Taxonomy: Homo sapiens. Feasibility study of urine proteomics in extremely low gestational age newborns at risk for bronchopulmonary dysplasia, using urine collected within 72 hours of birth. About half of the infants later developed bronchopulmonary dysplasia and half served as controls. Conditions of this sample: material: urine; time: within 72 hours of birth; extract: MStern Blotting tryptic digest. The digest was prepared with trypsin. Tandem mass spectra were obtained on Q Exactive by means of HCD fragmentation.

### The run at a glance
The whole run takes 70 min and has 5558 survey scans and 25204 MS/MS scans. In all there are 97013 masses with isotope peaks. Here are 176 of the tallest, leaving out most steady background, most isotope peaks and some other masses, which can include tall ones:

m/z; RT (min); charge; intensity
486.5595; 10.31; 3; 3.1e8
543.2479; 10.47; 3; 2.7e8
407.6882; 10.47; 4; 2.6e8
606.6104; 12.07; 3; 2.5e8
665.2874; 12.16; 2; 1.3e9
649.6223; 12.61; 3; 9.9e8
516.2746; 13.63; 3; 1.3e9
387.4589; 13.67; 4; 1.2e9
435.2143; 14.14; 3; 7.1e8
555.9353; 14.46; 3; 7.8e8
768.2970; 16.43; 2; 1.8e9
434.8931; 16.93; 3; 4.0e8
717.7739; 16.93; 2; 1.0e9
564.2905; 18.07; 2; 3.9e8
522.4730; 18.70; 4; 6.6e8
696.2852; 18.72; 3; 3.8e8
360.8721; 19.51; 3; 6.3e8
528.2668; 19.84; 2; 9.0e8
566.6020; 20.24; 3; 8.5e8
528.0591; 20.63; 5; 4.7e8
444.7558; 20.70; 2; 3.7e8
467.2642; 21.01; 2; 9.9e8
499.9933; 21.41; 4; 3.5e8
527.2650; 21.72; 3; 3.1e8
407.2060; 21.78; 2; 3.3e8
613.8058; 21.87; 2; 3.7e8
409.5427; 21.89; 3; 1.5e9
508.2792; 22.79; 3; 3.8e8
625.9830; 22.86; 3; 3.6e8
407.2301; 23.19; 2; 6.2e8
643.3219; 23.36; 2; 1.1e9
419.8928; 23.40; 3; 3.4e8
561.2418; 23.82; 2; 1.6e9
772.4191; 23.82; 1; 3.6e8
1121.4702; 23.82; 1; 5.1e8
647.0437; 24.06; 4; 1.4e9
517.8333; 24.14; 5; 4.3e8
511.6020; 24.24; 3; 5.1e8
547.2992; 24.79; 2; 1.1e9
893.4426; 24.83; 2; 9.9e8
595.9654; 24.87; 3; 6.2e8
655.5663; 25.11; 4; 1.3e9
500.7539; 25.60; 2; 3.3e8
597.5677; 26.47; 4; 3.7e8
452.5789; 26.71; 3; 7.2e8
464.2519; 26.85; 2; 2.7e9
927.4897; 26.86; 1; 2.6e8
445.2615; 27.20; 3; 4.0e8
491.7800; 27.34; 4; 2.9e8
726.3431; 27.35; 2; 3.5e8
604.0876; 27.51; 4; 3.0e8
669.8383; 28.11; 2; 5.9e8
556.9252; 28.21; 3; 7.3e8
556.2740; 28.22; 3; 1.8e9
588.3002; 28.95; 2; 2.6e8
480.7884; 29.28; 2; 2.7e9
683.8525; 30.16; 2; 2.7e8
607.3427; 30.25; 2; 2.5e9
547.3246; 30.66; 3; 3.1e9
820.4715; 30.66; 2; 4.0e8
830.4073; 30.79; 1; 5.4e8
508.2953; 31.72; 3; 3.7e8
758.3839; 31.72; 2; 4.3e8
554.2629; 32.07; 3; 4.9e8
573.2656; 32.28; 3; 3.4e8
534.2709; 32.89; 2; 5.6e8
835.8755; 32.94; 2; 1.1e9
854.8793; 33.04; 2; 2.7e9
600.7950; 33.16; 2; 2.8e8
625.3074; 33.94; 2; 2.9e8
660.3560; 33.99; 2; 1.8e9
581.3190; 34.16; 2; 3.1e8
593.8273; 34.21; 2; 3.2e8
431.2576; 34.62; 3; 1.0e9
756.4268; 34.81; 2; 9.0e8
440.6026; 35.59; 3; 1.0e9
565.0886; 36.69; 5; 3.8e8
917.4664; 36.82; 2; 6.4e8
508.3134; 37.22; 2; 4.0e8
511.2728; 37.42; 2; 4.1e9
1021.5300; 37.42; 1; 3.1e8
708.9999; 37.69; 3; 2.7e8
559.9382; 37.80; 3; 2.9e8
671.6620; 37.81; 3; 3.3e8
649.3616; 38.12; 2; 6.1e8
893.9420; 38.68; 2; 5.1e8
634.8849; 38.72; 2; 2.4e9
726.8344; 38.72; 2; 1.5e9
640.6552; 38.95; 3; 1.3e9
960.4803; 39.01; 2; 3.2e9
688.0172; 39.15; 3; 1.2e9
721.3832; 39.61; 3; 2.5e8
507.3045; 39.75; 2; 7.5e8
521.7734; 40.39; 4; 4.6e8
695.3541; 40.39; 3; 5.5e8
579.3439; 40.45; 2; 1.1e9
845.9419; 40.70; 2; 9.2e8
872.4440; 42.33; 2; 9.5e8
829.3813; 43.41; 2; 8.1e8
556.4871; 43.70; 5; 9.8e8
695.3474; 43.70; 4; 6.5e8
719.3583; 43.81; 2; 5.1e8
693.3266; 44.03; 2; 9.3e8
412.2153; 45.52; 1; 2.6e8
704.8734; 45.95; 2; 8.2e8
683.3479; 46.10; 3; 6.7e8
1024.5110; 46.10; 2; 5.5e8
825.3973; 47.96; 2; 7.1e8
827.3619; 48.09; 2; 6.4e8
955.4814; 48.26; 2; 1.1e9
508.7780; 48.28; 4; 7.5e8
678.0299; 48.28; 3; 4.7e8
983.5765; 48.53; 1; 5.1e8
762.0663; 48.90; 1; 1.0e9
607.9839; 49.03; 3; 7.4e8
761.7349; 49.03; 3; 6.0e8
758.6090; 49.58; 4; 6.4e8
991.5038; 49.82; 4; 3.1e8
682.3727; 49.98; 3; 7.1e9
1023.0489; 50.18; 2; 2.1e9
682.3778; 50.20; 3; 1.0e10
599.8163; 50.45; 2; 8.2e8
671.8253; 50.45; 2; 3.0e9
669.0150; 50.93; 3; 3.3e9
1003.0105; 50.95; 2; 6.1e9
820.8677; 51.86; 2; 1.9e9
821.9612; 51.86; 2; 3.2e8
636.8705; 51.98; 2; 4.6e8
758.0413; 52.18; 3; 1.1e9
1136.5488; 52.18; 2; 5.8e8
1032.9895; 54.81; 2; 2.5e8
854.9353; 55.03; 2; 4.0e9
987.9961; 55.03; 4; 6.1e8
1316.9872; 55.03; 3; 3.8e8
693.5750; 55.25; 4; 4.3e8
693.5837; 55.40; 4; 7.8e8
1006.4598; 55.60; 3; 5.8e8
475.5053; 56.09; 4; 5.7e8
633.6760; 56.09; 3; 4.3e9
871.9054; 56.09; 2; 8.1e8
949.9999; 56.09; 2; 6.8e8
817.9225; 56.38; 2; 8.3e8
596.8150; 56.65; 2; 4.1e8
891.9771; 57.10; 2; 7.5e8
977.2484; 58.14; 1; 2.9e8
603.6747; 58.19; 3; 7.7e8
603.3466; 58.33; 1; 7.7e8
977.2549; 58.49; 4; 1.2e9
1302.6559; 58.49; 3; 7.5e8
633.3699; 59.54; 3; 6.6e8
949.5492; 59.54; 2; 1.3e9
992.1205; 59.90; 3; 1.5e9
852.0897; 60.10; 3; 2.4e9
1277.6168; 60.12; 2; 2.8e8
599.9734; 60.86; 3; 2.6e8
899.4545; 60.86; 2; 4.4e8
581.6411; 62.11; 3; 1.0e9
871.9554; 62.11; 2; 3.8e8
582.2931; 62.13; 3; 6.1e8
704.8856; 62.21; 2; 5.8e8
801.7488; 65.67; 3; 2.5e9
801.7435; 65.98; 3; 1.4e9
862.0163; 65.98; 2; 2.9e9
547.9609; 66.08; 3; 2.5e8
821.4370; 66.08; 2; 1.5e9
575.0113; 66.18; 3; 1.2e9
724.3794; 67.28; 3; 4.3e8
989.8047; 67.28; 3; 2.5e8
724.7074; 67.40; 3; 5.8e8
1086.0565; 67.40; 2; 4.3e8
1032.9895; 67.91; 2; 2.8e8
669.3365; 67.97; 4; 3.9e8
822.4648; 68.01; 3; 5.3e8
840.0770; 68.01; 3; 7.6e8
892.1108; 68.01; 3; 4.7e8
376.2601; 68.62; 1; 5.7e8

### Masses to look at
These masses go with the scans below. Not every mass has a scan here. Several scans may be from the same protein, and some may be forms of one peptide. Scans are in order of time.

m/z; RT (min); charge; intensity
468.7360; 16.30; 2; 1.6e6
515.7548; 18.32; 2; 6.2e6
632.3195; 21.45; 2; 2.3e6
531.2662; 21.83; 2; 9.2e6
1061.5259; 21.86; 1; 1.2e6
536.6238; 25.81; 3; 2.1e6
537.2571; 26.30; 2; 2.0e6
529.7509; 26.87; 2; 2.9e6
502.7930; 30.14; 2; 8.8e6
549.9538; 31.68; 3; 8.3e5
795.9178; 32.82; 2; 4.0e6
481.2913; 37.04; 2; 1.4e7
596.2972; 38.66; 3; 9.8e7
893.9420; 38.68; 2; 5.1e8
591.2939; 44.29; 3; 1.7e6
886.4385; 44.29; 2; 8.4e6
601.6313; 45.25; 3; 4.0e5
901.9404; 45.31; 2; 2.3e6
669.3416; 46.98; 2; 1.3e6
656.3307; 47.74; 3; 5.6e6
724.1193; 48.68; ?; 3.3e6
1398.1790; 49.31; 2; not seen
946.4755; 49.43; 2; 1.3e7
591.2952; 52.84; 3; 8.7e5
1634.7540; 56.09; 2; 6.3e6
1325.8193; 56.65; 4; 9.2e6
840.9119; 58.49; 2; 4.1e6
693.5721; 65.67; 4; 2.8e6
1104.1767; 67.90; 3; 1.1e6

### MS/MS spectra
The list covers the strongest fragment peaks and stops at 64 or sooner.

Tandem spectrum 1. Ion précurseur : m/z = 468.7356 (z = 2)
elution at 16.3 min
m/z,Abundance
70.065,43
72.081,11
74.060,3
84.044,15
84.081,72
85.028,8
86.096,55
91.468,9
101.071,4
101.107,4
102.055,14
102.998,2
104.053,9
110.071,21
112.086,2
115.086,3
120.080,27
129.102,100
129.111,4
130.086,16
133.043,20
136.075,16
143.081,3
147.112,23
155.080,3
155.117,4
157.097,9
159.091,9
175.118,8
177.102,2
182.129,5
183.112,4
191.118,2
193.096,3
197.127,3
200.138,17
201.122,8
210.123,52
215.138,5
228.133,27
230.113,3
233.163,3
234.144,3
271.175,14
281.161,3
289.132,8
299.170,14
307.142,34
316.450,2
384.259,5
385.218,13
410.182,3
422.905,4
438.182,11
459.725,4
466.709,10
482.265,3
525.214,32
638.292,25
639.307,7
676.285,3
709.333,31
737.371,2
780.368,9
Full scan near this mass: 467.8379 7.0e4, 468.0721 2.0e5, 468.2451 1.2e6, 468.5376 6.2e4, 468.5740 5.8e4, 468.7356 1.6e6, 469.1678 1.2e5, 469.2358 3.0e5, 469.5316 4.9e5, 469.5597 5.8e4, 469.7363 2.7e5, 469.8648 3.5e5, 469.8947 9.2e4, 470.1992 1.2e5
Peaks accounted for: 84.081 imm K-NH3, 86.096 imm L/I, 101.107 imm K, 104.053 imm M, 115.086 internal AA-CO, 129.102 a1, 130.086 y1-NH3, 133.043 imm C(cam), 143.081 internal AA, 147.112 y1, 157.097 b1, 183.112 internal LS-H2O, 200.138 a2, 201.122 internal LS, 210.123 b2-H2O, 228.133 b2, 271.175 a3, 281.161 b3-H2O, 289.132 y2-H2O, 299.170 b3, 307.142 y2, 438.182 y3, 459.725 precursor-H2O++, 525.214 y4, 638.292 y5, 709.333 y6, 780.368 y7
Interpretation: (fo)-KAALSMC(cam)K
Chance of being right: 60%
Not ruled out: K(fo)AALSMC(cam)K - 30%
Too few site-determining ions to place the modification firmly.
Source protein: Prostaglandin-H2 D-isomerase (PTGDS, P41222)

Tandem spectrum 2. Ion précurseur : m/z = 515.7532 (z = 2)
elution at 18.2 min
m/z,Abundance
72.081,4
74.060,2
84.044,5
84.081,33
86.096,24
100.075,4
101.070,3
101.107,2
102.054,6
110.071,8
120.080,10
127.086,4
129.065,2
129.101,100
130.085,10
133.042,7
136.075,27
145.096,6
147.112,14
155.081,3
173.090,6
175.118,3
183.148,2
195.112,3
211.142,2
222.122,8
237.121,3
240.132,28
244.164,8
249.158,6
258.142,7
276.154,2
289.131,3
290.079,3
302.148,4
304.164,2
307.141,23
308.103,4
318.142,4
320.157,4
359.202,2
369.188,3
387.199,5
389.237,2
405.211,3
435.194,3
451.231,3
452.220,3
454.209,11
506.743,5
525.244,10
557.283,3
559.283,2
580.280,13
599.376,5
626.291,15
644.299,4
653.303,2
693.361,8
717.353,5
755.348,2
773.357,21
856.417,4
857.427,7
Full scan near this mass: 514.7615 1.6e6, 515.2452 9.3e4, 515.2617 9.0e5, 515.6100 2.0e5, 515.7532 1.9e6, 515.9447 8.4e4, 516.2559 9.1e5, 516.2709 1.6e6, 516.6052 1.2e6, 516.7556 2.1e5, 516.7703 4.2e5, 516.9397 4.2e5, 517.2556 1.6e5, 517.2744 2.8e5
Peaks accounted for: 74.060 imm T, 84.044 imm E-H2O, 84.081 imm K-NH3, 101.107 imm K, 102.054 a1, 120.080 imm F, 129.101 y1-H2O, 130.085 y1-NH3, 133.042 imm C(cam), 147.112 y1, 240.132 b2-H2O, 258.142 b2, 289.131 y2-H2O, 302.148 internal FTA-H2O, 307.141 y2, 320.157 internal FTA, 387.199 b3-H2O, 405.211 b3, 451.231 y7++, 454.209 y3, 506.743 precursor-H2O++, 525.244 y4, 559.283 b5-H2O, 626.291 y5, 755.348 y6-H2O, 773.357 y6
Interpretation: EKFTAFC(cam)K
Chance of being right: 99%
Source protein: Prostaglandin-H2 D-isomerase (PTGDS, P41222)

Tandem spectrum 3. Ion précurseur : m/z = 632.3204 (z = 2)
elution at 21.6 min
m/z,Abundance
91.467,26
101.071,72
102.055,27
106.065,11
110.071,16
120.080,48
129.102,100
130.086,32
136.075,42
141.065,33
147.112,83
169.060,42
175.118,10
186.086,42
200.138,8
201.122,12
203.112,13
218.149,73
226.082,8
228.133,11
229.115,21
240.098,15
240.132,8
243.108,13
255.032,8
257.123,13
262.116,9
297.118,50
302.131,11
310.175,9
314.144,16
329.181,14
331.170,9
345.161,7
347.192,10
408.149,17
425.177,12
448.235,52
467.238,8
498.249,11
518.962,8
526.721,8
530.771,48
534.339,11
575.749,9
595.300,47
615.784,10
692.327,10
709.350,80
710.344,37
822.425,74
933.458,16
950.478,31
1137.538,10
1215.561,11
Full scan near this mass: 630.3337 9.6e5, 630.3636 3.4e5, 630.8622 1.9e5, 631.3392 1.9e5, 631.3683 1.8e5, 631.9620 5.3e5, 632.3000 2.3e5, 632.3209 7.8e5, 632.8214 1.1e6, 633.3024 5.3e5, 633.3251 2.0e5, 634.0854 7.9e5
Peaks accounted for: 101.071 imm Q, 102.055 imm E, 120.080 imm F, 129.102 y1-H2O, 130.086 y1-NH3, 147.112 y1, 169.060 b2-NH3, 186.086 b2, 200.138 y2-H2O, 201.122 y2-NH3, 218.149 y2, 228.133 internal LN, 243.108 internal NQ, 257.123 internal QQ, 262.116 internal NF, 297.118 b3-NH3, 302.131 internal TEA, 314.144 b3, 329.181 y3-H2O, 347.192 y3, 425.177 b4-NH3, 448.235 y4, 467.238 y8-NH3++, 530.771 y9-H2O++, 595.300 y5, 692.327 y6-NH3, 709.350 y6, 822.425 y7, 933.458 y8-NH3, 950.478 y8
Interpretation: ANQQLNFTEAK
Chance of being right: 99%
Source protein: Lymphatic vessel endothelial hyaluronic acid receptor 1 (LYVE1, Q9Y5Y7)

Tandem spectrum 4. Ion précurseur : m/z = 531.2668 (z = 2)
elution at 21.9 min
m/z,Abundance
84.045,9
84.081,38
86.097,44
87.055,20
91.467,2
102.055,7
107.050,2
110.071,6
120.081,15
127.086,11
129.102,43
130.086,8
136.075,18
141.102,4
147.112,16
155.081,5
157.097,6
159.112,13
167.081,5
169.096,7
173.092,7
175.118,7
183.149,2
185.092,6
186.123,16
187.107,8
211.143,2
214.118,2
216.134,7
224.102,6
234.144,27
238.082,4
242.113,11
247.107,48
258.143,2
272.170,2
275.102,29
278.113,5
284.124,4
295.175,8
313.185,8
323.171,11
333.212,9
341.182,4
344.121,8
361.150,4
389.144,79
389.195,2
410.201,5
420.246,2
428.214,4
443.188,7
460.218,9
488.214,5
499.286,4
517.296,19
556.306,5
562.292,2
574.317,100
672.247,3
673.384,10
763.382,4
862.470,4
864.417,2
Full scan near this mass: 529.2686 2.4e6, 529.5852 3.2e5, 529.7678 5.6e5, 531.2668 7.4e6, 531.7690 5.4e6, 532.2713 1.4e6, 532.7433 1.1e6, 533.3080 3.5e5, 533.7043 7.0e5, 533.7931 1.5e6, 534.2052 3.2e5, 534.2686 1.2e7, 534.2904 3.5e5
Peaks accounted for: 84.045 a1, 84.081 imm K-NH3, 87.055 imm N, 127.086 internal GP-CO, 129.102 y1-H2O, 130.086 y1-NH3, 136.075 imm Y, 147.112 y1, 155.081 internal GP, 157.097 internal VG, 159.112 internal SV-CO, 167.081 internal PS-H2O, 169.096 internal SV-H2O, 185.092 internal PS, 186.123 internal NV-CO, 187.107 internal SV, 214.118 internal NV, 216.134 y2-H2O, 224.102 internal GPS-H2O, 234.144 y2, 242.113 internal GPS, 247.107 a2, 275.102 b2, 278.113 internal YN, 333.212 y3, 341.182 internal VGPS, 361.150 a3, 389.144 b3, 420.246 y4, 460.218 a4, 488.214 b4, 499.286 y5-H2O, 517.296 y5, 556.306 y6-H2O, 574.317 y6, 673.384 y7
Interpretation: (pyro)-QYNVGPSVSK
Chance of being right: 99%
Source protein: Fibronectin (FN1, P02751)

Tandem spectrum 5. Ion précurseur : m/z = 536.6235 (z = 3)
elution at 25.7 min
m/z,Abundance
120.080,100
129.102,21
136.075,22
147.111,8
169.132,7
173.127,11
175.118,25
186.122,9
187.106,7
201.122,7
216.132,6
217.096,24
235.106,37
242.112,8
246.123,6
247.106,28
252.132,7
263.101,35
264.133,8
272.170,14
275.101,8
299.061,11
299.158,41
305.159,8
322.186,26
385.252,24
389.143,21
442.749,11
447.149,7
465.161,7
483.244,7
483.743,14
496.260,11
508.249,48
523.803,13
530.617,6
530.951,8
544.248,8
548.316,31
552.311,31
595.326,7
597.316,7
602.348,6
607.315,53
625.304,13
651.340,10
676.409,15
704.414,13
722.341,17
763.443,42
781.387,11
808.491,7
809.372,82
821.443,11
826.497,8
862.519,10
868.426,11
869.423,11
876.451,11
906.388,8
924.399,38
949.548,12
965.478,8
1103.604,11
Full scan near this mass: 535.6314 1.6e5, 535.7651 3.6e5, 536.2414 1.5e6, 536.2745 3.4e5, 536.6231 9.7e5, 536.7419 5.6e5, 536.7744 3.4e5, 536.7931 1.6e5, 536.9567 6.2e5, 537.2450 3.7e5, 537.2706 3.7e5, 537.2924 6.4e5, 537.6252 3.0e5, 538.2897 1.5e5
Peaks accounted for: 136.075 imm Y, 175.118 y1, 242.112 internal GPS, 264.133 a2, 275.101 b2-NH3, 385.252 y3, 389.143 b3-NH3, 523.803 y9++, 530.617 precursor-H2O+++, 530.951 precursor-NH3+++, 544.248 b5-H2O, 548.316 y4, 552.311 y10++, 676.409 y5, 763.443 y6, 862.519 y7, 949.548 y8, 1103.604 y10
Interpretation: QYNVGPSVSKYPLR
Chance of being right: 99%
Source protein: Fibronectin (FN1, P02751)

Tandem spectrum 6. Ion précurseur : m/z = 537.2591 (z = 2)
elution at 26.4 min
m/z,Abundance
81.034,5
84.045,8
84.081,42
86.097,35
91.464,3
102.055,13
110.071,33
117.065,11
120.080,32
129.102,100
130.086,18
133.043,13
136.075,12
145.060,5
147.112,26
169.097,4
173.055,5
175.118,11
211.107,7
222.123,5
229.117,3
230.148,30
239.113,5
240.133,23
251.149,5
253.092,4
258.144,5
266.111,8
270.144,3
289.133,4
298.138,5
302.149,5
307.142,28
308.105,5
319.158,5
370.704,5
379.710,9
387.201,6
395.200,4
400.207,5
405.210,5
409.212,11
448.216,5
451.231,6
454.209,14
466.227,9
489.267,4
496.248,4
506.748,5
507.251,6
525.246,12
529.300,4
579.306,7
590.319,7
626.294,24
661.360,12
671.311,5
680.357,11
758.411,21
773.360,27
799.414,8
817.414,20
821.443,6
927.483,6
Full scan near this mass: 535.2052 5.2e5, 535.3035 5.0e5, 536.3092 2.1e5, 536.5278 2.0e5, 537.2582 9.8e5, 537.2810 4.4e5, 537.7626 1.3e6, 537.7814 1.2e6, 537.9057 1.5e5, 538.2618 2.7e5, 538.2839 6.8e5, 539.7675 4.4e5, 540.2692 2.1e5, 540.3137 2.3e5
Compared with scan 2, this peptide measures about 43.01 Da heavier. The peaks in common include scan 2's y1, y2, y3, y4, y5, y6 and y7++. Shifted by that mass: scan 2's b3 to 448.216.
Peaks accounted for: 84.045 imm E-H2O, 84.081 imm K-NH3, 102.055 imm E, 120.080 imm F, 129.102 y1-H2O, 130.086 y1-NH3, 133.043 imm C(cam), 145.060 a1, 147.112 y1, 173.055 b1, 289.133 y2-H2O, 307.142 y2, 448.216 b3, 451.231 y7++, 454.209 y3, 525.246 y4, 626.294 y5, 773.360 y6
Interpretation: (carb)-EKFTAFC(cam)K
Chance of being right: 90%
Source protein: Prostaglandin-H2 D-isomerase (PTGDS, P41222)

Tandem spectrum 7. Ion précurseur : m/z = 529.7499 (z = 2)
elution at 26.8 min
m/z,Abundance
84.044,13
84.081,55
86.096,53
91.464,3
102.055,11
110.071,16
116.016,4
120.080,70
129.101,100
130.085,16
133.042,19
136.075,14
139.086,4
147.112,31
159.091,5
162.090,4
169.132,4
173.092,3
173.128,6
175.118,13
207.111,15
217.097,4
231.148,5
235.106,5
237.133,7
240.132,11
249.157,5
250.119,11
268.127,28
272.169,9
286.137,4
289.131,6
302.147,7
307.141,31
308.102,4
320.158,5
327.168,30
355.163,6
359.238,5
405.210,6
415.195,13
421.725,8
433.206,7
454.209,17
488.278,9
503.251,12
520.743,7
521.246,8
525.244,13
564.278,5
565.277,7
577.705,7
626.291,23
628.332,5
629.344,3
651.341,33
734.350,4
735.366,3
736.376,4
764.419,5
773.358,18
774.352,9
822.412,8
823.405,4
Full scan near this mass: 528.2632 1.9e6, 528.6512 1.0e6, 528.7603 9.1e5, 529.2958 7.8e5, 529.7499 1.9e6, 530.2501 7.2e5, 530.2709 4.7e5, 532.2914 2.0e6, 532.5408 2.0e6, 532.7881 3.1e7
Against scan 2, this peptide measures about 27.99 Da heavier. Shared peaks include scan 2's y1, y2, y3, y4, y5 and y6. Moved by the same mass: scan 2's b2 to 286.137, b3 to 433.206.
Peaks accounted for: 84.044 imm E-H2O, 84.081 imm K-NH3, 102.055 imm E, 120.080 imm F, 129.101 y1-H2O, 130.085 y1-NH3, 133.042 imm C(cam), 147.112 y1, 268.127 b2-H2O, 286.137 b2, 289.131 y2-H2O, 302.147 internal FTA-H2O, 307.141 y2, 320.158 internal FTA, 405.210 a3, 415.195 b3-H2O, 433.206 b3, 454.209 y3, 520.743 precursor-H2O++, 521.246 precursor-H2O++ M+1, 525.244 y4, 626.291 y5, 734.350 b6-H2O, 773.358 y6
Interpretation: (fo)-EKFTAFC(cam)K
Chance of being right: 65%
Not ruled out: EK(fo)FTAFC(cam)K - 20%
Too few site-determining ions to place the modification firmly.
Source protein: Prostaglandin-H2 D-isomerase (PTGDS, P41222)

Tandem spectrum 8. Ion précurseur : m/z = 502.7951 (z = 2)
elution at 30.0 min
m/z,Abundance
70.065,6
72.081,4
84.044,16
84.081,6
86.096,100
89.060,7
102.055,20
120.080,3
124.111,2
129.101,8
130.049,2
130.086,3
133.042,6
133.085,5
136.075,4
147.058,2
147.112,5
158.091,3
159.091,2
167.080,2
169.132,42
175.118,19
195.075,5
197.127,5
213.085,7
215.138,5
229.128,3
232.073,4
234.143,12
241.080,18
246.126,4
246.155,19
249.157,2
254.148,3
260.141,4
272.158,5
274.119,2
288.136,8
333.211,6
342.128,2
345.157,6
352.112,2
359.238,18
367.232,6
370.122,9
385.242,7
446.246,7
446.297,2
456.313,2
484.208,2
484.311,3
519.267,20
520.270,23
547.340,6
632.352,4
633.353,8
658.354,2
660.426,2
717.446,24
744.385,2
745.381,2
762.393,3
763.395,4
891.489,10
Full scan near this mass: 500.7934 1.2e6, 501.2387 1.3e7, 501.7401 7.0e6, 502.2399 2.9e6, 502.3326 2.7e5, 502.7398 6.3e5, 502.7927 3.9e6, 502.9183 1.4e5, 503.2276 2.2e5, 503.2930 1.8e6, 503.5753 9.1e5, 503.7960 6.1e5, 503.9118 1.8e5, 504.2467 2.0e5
Peaks accounted for: none made
Interpretation: none found

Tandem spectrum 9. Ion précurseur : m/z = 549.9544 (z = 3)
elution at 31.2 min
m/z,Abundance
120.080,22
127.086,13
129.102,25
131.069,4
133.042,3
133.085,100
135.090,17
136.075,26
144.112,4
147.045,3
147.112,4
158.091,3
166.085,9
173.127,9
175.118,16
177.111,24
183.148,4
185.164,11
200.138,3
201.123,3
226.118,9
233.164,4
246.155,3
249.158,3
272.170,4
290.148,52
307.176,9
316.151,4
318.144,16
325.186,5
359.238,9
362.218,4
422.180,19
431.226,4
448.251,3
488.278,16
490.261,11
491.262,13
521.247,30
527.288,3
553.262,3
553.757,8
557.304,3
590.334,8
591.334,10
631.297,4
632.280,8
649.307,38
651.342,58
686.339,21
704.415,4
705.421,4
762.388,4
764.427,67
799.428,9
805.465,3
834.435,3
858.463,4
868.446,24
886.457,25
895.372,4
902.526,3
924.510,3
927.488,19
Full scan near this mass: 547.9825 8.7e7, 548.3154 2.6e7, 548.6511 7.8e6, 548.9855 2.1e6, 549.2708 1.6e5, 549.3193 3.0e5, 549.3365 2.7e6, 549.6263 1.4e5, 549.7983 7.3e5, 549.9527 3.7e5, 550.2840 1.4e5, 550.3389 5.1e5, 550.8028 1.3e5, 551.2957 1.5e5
Peaks accounted for: 133.042 imm C(cam), 158.091 y1-NH3, 173.127 a2, 175.118 y1, 201.123 b2, 316.151 y5-H2O++, 422.180 y3, 521.247 y4, 557.304 b5, 631.297 y5-H2O, 632.280 y5-NH3, 649.307 y5, 686.339 b6, 762.388 y6, 799.428 b7, 858.463 a8, 868.446 b8-H2O, 886.457 b8
Interpretation: SLRAEELSIQVSC(cam)R
Chance of being right: 99%
Source protein: Lymphatic vessel endothelial hyaluronic acid receptor 1 (LYVE1, Q9Y5Y7)

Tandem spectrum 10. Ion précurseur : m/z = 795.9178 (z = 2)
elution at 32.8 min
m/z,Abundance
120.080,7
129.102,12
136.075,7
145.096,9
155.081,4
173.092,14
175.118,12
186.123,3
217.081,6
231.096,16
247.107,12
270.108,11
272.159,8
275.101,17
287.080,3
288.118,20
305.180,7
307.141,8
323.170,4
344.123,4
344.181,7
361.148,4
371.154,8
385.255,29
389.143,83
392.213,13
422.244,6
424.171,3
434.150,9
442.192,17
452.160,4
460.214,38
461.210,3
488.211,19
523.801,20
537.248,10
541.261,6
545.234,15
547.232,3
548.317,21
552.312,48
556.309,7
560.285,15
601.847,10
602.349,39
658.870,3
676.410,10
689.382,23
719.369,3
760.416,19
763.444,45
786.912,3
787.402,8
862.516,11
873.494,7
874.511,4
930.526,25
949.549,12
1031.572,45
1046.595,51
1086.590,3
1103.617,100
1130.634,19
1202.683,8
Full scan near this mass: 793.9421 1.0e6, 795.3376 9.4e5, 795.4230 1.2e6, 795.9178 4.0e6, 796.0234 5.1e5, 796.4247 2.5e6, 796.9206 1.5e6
Compared with scan 5, this peptide measures about 17.03 Da lighter. Shared peaks include that scan's y4, y5, y6, y7, y8, y9++, y10 and y10++.
Peaks accounted for: 136.075 imm Y, 155.081 internal GP, 175.118 y1, 247.107 a2, 275.101 b2, 361.148 a3, 385.255 y3, 389.143 b3, 460.214 a4, 488.211 b4, 523.801 y9++, 545.234 b5, 548.317 y4, 552.312 y10++, 601.847 y11++, 658.870 y12++, 676.410 y5, 763.444 y6, 786.912 precursor-H2O++, 787.402 precursor-NH3++, 862.516 y7, 949.549 y8, 1046.595 y9, 1086.590 y10-NH3, 1103.617 y10, 1202.683 y11
Interpretation: (pyro)-QYNVGPSVSKYPLR
Chance of being right: 99%
Source protein: Fibronectin (FN1, P02751)
Probably co-isolated: TADTAVTGLASPLSTGK (2+, m/z 795.42): 173.092 b2, 288.118 b3, 305.180 y3, 392.213 y4, 602.349 y6, 689.382 y7, 760.416 y8, 930.526 y10, 1031.572 y11, 1130.634 y12

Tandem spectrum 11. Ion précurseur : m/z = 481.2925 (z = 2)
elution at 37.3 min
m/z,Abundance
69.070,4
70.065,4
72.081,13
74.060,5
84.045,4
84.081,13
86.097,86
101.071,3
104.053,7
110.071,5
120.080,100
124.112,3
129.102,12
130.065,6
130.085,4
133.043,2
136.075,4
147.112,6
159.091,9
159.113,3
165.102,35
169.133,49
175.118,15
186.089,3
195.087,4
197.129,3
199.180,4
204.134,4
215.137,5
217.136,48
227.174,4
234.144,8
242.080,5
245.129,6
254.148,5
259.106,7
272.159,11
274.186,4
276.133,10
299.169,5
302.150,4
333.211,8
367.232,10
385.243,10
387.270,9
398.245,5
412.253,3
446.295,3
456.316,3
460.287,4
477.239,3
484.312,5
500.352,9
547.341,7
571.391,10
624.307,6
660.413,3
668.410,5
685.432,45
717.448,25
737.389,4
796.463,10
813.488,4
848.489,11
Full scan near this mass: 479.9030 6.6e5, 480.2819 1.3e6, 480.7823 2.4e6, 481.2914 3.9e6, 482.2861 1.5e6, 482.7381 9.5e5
Peaks accounted for: 72.081 imm V, 74.060 imm T, 84.081 imm K-NH3, 86.097 imm L/I, 104.053 imm M, 129.102 y1-H2O, 130.085 y1-NH3, 147.112 y1, 215.137 y4-NH3++, 217.136 a2, 234.144 y2, 245.129 b2, 254.148 internal GIT-H2O, 272.159 internal GIT, 302.150 b3, 333.211 y3, 385.243 internal GITL, 446.295 y4, 547.341 y5, 717.448 y7, 848.489 y8
Interpretation: IMGITLVSK
Chance of being right: 99%
Source protein: Lymphatic vessel endothelial hyaluronic acid receptor 1 (LYVE1, Q9Y5Y7)
Probably co-isolated: FQNALLVR (2+, m/z 480.79): 175.118 y1, 274.186 y2, 276.133 b2, 387.270 y3, 500.352 y4, 571.391 y5, 685.432 y6, 813.488 y7

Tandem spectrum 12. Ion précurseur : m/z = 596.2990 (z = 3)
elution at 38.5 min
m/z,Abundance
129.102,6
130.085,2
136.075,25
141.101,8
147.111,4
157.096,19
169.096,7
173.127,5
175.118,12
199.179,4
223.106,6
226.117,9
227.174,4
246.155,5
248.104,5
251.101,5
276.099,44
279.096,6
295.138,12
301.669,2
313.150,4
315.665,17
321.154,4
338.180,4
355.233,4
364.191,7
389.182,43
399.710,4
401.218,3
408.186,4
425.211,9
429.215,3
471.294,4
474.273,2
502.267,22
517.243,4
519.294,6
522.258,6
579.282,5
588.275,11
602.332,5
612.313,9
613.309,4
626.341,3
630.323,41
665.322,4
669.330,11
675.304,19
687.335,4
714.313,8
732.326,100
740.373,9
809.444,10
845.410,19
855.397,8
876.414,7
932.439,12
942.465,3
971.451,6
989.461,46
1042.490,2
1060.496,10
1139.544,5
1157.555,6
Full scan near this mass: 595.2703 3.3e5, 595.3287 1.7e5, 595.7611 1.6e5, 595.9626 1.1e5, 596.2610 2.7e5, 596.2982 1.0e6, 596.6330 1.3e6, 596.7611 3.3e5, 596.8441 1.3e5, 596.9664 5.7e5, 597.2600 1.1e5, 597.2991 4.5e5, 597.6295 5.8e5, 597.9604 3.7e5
Peaks accounted for: 136.075 imm Y, 141.101 internal PA-CO, 169.096 internal PA, 175.118 y1, 199.179 internal LL-CO, 223.106 internal SY-CO, 226.117 internal QP, 227.174 internal LL, 248.104 a2, 251.101 internal SY, 276.099 b2, 313.150 internal PAGS, 321.154 y2-NH3, 338.180 y2, 355.233 internal LLQ, 389.182 b3, 408.186 y3-NH3, 425.211 y3, 474.273 a4, 502.267 b4, 579.282 y11++, 588.275 y4, 602.332 a5, 612.313 b5-H2O, 630.323 b5, 675.304 y5, 714.313 y6-H2O, 732.326 y6, 845.410 y7, 932.439 y8, 942.465 b9, 971.451 y9-H2O, 989.461 y9, 1042.490 y10-H2O, 1060.496 y10, 1139.544 y11-H2O, 1157.555 y11
Interpretation: (carb)-TMLLQPAGSLGSYSYR
Chance of being right: 85%
Source protein: Prostaglandin-H2 D-isomerase (PTGDS, P41222)

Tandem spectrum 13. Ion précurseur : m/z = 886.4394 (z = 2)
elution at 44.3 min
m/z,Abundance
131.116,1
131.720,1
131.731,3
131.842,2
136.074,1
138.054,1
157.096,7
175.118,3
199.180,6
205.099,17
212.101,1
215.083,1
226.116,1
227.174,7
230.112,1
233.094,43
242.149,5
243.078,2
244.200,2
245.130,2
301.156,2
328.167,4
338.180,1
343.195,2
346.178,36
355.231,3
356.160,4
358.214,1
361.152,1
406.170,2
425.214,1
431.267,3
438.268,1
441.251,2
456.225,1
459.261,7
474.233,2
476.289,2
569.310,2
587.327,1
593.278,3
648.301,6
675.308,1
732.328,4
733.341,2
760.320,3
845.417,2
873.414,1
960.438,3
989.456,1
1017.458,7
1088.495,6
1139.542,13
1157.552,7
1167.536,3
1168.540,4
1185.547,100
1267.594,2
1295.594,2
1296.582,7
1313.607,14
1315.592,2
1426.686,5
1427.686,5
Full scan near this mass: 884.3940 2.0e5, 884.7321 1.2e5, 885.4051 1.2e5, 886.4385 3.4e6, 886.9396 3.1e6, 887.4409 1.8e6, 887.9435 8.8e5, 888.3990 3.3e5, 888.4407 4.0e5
Compared with scan 12, the neutral mass is about 15.01 Da lighter. Shared peaks include scan 12's y1, y2, y3, y5, y6 and y7.
Peaks accounted for: 136.074 imm Y, 175.118 y1, 199.180 internal LL-CO, 205.099 a2, 215.083 b2-H2O, 226.116 internal QP, 227.174 internal LL, 233.094 b2, 242.149 internal LQ, 245.130 internal ML, 328.167 b3-H2O, 338.180 y2, 346.178 b3, 355.231 internal LLQ, 358.214 internal MLL, 425.214 y3, 431.267 a4, 441.251 b4-H2O, 459.261 b4, 569.310 b5-H2O, 593.278 y11++, 648.301 y12-H2O++, 675.308 y5, 732.328 y6, 845.417 y7, 960.438 y8, 1017.458 y9, 1088.495 y10, 1167.536 y11-H2O, 1168.540 y11-H2O M+1, 1185.547 y11, 1295.594 y12-H2O, 1296.582 y12-NH3, 1313.607 y12, 1426.686 y13, 1427.686 y13 M+1
Interpretation: TMLLQPAGS(fo)LGSYSYR
Chance of being right: 85%
Source protein: Prostaglandin-H2 D-isomerase (PTGDS, P41222)

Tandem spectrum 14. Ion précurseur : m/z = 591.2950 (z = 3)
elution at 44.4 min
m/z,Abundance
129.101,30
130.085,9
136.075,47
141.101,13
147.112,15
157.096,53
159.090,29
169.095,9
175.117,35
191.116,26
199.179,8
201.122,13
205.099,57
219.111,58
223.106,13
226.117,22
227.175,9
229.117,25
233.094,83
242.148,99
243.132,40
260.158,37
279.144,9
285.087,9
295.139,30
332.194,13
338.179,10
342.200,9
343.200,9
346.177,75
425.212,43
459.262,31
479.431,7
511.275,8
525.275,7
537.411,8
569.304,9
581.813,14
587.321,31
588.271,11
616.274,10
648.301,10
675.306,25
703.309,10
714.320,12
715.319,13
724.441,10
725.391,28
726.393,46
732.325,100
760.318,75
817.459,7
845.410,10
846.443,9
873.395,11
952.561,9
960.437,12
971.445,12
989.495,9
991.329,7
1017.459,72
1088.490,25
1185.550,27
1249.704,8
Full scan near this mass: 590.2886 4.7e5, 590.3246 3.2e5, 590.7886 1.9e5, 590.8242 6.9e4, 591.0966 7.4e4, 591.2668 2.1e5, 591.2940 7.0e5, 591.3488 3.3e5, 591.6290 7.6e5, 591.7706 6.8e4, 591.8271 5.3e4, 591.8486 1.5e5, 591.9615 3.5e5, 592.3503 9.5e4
Same neutral mass as scan 13, at another charge and at about the same time. The peaks in common include that scan's y3, y5, y6, y7, y8, y9, y10 and y11.
Peaks accounted for: 136.075 imm Y, 141.101 internal PA-CO, 169.095 internal PA, 175.117 y1, 199.179 internal LL-CO, 201.122 internal S(fo)L-CO, 205.099 a2, 226.117 internal QP, 227.175 internal LL, 229.117 internal S(fo)L, 233.094 b2, 242.148 internal LQ, 338.179 y2, 346.177 b3, 425.212 y3, 459.262 b4, 569.304 b5-H2O, 587.321 b5, 588.271 y4, 648.301 y12-H2O++, 675.306 y5, 714.320 y6-H2O, 732.325 y6, 845.410 y7, 960.437 y8, 1017.459 y9, 1088.490 y10, 1185.550 y11
Interpretation: TMLLQPAGS(fo)LGSYSYR
Chance of being right: 90%
Source protein: Prostaglandin-H2 D-isomerase (PTGDS, P41222)

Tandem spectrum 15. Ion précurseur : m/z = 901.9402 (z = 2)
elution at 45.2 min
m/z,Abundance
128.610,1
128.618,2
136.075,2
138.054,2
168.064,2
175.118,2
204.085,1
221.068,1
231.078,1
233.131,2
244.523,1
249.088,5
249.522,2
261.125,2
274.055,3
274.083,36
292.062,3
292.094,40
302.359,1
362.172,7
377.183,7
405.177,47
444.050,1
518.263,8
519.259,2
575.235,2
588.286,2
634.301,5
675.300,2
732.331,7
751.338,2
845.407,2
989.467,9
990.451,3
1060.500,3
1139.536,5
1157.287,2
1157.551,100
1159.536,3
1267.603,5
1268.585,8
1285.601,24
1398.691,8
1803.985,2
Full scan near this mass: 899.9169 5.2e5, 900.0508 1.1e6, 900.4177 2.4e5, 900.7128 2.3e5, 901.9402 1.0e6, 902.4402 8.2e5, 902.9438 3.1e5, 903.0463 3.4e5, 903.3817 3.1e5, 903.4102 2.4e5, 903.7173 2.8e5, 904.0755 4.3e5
Relative to scan 12, the neutral mass is about 15.99 Da heavier. The peaks in common include scan 12's y1, y5, y6, y7, y9, y10 and y11. Moved by the same mass: that scan's b2 to 292.094, b3 to 405.177, b4 to 518.263.
Peaks accounted for: 136.075 imm Y, 175.118 y1, 233.131 internal M(ox)L-CO, 261.125 internal M(ox)L, 274.083 b2-H2O, 292.094 b2, 377.183 a3, 405.177 b3, 518.263 b4, 634.301 y12-H2O++, 675.300 y5, 732.331 y6, 845.407 y7, 989.467 y9, 1060.500 y10, 1139.536 y11-H2O, 1157.551 y11, 1267.603 y12-H2O, 1268.585 y12-NH3, 1285.601 y12, 1398.691 y13
Interpretation: (carb)-TM(ox)LLQPAGSLGSYSYR
Chance of being right: 90%
Source protein: Prostaglandin-H2 D-isomerase (PTGDS, P41222)

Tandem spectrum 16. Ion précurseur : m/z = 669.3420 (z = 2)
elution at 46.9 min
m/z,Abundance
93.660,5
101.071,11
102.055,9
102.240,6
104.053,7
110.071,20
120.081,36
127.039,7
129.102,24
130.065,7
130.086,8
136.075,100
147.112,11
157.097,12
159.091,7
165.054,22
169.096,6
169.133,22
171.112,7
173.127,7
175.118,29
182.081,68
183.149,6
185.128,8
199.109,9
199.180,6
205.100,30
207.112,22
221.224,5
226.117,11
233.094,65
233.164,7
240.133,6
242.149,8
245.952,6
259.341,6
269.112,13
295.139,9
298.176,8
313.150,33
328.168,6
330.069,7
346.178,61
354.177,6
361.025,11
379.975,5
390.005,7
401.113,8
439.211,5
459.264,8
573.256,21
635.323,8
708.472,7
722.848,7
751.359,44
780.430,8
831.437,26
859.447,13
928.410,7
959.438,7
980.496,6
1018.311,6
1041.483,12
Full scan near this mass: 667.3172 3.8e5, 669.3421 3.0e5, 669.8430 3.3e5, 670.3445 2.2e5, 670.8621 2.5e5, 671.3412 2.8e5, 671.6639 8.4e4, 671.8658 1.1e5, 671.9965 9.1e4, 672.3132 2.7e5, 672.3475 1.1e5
Relative to scan 14, this peptide measures about 434.19 Da lighter. Recurring here: scan 14's b2, b3 and b4. Shifted by that mass: scan 14's y11 to 751.359 (y8 here).
Peaks accounted for: 101.071 imm Q, 104.053 imm M, 136.075 imm Y, 169.096 internal PA, 171.112 internal LG, 182.081 y1, 205.100 a2, 226.117 internal QP, 233.094 b2, 242.149 internal LQ, 269.112 y2, 313.150 internal PAGS, 328.168 b3-H2O, 346.178 b3, 354.177 internal QPAG, 459.264 b4, 751.359 y8
Interpretation: TMLLQPAGSLGSY
Chance of being right: 99%
Source protein: Prostaglandin-H2 D-isomerase (PTGDS, P41222)

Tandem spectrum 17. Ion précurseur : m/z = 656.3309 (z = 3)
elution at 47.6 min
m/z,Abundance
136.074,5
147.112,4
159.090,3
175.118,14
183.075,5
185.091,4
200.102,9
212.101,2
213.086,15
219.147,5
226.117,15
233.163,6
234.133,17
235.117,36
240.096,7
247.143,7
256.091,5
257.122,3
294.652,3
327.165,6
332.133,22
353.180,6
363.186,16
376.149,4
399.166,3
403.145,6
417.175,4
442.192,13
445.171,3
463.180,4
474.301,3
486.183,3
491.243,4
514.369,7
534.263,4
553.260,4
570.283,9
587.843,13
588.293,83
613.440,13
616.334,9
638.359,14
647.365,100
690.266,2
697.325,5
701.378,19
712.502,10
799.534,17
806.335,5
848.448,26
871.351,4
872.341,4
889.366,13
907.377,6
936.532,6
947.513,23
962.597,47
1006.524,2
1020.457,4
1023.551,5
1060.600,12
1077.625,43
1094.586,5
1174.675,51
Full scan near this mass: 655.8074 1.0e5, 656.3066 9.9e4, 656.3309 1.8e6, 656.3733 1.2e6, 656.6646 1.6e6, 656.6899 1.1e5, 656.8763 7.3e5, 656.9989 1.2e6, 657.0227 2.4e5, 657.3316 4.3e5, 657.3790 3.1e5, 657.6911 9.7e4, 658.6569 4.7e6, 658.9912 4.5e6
Peaks accounted for: 147.112 y1, 183.075 b2-NH3, 200.102 b2, 240.096 b3-NH3, 257.122 b3, 294.652 y5++, 327.165 internal PQT, 363.186 y3, 403.145 internal TE(cam)D, 442.192 internal PQTD, 491.243 y4, 570.283 y5-H2O, 588.293 y5, 701.378 y6, 806.335 b7, 848.448 y7, 889.366 b8-H2O, 907.377 b8, 947.513 y8, 1020.457 b9, 1060.600 y9
Interpretation: AQGFTE(cam)DTIVFLPQTDK
Chance of being right: 35%
Not ruled out: AQGFTED(cam)TIVFLPQTDK - 35%
Too few site-determining ions to place the modification firmly.
Source protein: Prostaglandin-H2 D-isomerase (PTGDS, P41222), if the peptide is right

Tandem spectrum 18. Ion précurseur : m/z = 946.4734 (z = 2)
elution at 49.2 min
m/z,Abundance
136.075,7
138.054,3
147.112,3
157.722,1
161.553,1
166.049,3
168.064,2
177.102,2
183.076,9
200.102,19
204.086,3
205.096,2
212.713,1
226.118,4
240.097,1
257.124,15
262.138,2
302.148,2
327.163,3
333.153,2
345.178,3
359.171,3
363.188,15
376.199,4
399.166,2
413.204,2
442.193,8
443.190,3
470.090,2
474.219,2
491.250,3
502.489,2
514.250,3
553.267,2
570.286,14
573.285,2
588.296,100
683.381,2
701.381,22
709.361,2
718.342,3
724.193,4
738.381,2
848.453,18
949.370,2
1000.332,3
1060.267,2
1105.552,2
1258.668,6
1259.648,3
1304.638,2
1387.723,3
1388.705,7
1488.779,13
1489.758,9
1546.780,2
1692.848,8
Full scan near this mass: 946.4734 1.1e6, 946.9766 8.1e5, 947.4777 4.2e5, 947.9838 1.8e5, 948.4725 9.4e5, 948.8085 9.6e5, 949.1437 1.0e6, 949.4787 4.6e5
Peaks accounted for: 147.112 y1, 177.102 internal GF-CO, 183.076 b2-NH3, 200.102 b2, 205.096 internal GF, 226.118 internal PQ, 240.097 b3-NH3, 257.124 b3, 262.138 y2, 327.163 internal PQT, 333.153 internal QGF, 345.178 y3-H2O, 363.188 y3, 442.193 internal PQTD, 474.219 y4-NH3, 491.250 y4, 570.286 y5-H2O, 588.296 y5, 683.381 y6-H2O, 701.381 y6, 848.453 y7, 1258.668 y11, 1304.638 b12, 1387.723 y12, 1488.779 y13, 1692.848 y15
Interpretation: AQGFTED(-h2o)TIVFLPQTDK
Chance of being right: 60%
Not ruled out: AQGFTEDT(-h2o)IVFLPQTDK - 20%; AQGFT(-h2o)EDTIVFLPQTDK - 5%
Too few site-determining ions to place the modification firmly.
Source protein: Prostaglandin-H2 D-isomerase (PTGDS, P41222), if the peptide is right

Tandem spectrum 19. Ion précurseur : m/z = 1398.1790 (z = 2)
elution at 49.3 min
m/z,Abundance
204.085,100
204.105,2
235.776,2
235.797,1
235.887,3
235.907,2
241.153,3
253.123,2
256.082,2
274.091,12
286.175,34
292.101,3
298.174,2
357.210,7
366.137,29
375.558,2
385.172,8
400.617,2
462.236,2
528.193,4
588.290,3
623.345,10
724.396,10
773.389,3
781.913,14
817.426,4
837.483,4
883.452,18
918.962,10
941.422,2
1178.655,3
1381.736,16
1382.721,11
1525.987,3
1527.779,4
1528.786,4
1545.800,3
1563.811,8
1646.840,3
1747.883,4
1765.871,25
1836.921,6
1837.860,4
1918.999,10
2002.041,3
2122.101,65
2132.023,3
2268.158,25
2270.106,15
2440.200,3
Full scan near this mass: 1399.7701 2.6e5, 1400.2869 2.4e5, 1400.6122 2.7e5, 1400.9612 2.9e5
Peaks accounted for: 204.085 oxonium HexNAc, 286.175 b3, 357.210 b4, 366.137 oxonium HexHexNAc, 385.172 internal PATD, 528.193 oxonium Hex2HexNAc, 623.345 y5, 724.396 y6, 773.389 y15-NH3++, 781.913 y15++, 817.426 y16++, 837.483 y7, 1178.655 y11, 1545.800 y15-NH3, 1918.999 Y0, 2122.101 Y1, 2268.158 Y1+Fuc
Interpretation: SVVAPATDGGLNLTSTFLR plus an N-glycan near 876 Da; its composition is open
Chance of being right: 90%
Source protein: Prostaglandin-H2 D-isomerase (PTGDS, P41222)

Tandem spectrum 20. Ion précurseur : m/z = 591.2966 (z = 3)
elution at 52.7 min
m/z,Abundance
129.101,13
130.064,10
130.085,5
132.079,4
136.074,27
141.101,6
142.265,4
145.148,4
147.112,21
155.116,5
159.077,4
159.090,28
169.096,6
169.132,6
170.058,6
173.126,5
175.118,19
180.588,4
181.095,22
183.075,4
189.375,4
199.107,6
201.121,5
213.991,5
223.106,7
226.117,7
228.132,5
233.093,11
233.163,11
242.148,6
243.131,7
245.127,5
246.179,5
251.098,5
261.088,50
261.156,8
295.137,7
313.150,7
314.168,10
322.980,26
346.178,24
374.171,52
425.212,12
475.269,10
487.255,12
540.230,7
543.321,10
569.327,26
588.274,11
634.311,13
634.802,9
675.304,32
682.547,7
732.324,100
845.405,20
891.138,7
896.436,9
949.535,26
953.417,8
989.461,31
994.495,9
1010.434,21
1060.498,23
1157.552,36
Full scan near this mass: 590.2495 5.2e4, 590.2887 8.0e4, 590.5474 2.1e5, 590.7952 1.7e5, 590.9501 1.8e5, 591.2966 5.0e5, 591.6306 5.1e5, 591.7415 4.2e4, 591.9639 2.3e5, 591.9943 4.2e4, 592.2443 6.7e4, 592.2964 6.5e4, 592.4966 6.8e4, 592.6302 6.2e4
Same neutral mass as scan 13, in a different charge state, but 8 min later. A modification may sit on another residue here, which would move the fragments between the two sites. Shared peaks include scan 13's y1, y3, y5, y6 and y7.
Peaks accounted for: 136.074 imm Y, 141.101 internal PA-CO, 169.096 internal PA, 173.126 internal SL-CO, 175.118 y1, 201.121 internal SL, 223.106 internal SY-CO, 226.117 internal QP, 233.093 a2, 242.148 internal LQ, 251.098 internal SY, 261.088 b2, 313.150 internal PAGS, 346.178 a3, 374.171 b3, 425.212 y3, 487.255 b4, 588.274 y4, 675.304 y5, 732.324 y6, 845.405 y7, 989.461 y9, 1060.498 y10, 1157.552 y11
Interpretation: (fo)-TMLLQPAGSLGSYSYR
Chance of being right: 70%
Not ruled out: T(fo)MLLQPAGSLGSYSYR - 15%
Too few site-determining ions to place the modification firmly.
Source protein: Prostaglandin-H2 D-isomerase (PTGDS, P41222)

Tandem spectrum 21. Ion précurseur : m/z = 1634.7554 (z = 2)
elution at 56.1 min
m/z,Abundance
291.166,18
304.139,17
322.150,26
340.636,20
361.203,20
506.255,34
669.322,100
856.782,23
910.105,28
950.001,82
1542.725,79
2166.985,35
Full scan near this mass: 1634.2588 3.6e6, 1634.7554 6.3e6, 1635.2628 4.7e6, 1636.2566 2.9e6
Peaks accounted for: 291.166 y3, 304.139 b3-H2O, 322.150 b3, 506.255 y5, 669.322 y6
Interpretation: SPHWGSTYSVSVVETDYDQYALLYSQGSK via the M+1 peak
Chance of being right: 45%
Not ruled out: SPHWGSTYSVSVVETDYDQ(deam)YALLYSQGSK - 15%
Either deamidation, or the instrument picked a heavier isotope.
Source protein: Prostaglandin-H2 D-isomerase (PTGDS, P41222), if the peptide is right

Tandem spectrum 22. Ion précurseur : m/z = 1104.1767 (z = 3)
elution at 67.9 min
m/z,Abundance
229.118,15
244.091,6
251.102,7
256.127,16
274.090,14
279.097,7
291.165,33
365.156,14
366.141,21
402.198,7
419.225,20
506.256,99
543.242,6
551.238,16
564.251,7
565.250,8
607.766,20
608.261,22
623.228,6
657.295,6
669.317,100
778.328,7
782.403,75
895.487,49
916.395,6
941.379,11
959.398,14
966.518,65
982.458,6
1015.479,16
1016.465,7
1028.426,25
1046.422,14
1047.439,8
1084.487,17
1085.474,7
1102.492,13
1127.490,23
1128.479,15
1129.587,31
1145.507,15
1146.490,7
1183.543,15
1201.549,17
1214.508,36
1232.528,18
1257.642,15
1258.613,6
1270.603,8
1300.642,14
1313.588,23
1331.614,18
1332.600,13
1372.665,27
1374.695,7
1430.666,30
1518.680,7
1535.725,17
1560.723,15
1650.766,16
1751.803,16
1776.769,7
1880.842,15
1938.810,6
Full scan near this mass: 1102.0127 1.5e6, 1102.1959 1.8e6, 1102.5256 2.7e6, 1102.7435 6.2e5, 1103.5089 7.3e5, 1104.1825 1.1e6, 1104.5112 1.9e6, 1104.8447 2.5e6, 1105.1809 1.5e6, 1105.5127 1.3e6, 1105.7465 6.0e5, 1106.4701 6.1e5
Peaks accounted for: 229.118 internal VE, 244.091 internal DQ, 251.102 internal YS, 279.097 internal DY, 291.165 y3, 365.156 b3, 402.198 y4-NH3, 419.225 y4, 506.256 y5, 551.238 b4, 564.251 b10-H2O++, 565.250 internal PHWGS, 607.766 b11-H2O++, 608.261 b5, 657.295 b12-H2O++, 669.317 y6, 778.328 b7-H2O, 782.403 y7, 895.487 y8, 941.379 b8-H2O, 959.398 b8, 966.518 y9, 1028.426 b9-H2O, 1046.422 b9, 1127.490 b10-H2O, 1129.587 y10, 1145.507 b10, 1214.508 b11-H2O, 1232.528 b11, 1257.642 y11, 1313.588 b12-H2O, 1331.614 b12, 1372.665 y12, 1430.666 b13, 1535.725 y13, 1650.766 y14, 1751.803 y15, 1880.842 y16
Interpretation: (carb)-SPHWGSTYSVSVVETDYDQYALLYSQGSK
Chance of being right: 85%
Source protein: Prostaglandin-H2 D-isomerase (PTGDS, P41222)

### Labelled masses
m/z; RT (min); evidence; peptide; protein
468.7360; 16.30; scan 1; (fo)-KAALSMC(cam)K (site uncertain); PTGDS
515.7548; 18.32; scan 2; EKFTAFC(cam)K; PTGDS
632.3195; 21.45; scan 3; ANQQLNFTEAK; LYVE1
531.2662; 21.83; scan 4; (pyro)-QYNVGPSVSK; FN1
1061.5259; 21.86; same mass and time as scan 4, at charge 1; (pyro)-QYNVGPSVSK; FN1
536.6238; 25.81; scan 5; QYNVGPSVSKYPLR; FN1
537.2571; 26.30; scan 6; (carb)-EKFTAFC(cam)K; PTGDS
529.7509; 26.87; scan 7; (fo)-EKFTAFC(cam)K (site uncertain); PTGDS
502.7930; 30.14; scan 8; unknown; -
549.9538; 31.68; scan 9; SLRAEELSIQVSC(cam)R; LYVE1
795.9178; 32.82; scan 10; (pyro)-QYNVGPSVSKYPLR; FN1
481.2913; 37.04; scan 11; IMGITLVSK; LYVE1
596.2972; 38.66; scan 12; (carb)-TMLLQPAGSLGSYSYR; PTGDS
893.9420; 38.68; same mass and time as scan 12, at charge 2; (carb)-TMLLQPAGSLGSYSYR; PTGDS
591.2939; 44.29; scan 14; TMLLQPAGS(fo)LGSYSYR; PTGDS
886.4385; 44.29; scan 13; TMLLQPAGS(fo)LGSYSYR; PTGDS
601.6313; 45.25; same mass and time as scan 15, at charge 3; (carb)-TM(ox)LLQPAGSLGSYSYR; PTGDS
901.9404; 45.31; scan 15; (carb)-TM(ox)LLQPAGSLGSYSYR; PTGDS
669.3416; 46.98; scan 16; TMLLQPAGSLGSY; PTGDS
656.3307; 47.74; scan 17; AQGFTE(cam)DTIVFLPQTDK (only a guess); PTGDS, if the peptide is right
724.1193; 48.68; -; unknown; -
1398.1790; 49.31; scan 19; SVVAPATDGGLNLTSTFLR with an N-glycan of about 876 Da, composition not settled; PTGDS
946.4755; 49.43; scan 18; AQGFTED(-h2o)TIVFLPQTDK (uncertain); PTGDS, if the peptide is right
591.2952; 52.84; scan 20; (fo)-TMLLQPAGSLGSYSYR (site uncertain); PTGDS
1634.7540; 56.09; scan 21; SPHWGSTYSVSVVETDYDQYALLYSQGSK via the M+1 peak (only a guess); PTGDS, if the peptide is right
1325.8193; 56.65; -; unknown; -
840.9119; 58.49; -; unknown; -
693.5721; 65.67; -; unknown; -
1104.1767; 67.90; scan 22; (carb)-SPHWGSTYSVSVVETDYDQYALLYSQGSK; PTGDS

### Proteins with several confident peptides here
- Scans 1, 2, 6, 7, 12, 13, 14, 15, 16, 19, 20 and 22: 6 peptides of Prostaglandin-H2 D-isomerase (PTGDS, P41222). These scans cover residues 59-85, 93-137 and 161-168 of its 190 residues. Scans 17, 18 and 21 may belong here too.
- Scans 3, 9 and 11: 3 peptides of Lymphatic vessel endothelial hyaluronic acid receptor 1 (LYVE1, Q9Y5Y7). These scans cover residues 24-46 and 48-58 of its 322 residues.
- Scans 4, 5 and 10: 2 peptides of Fibronectin (FN1, P02751). These scans cover residues 1041-1054 of its 2477 residues.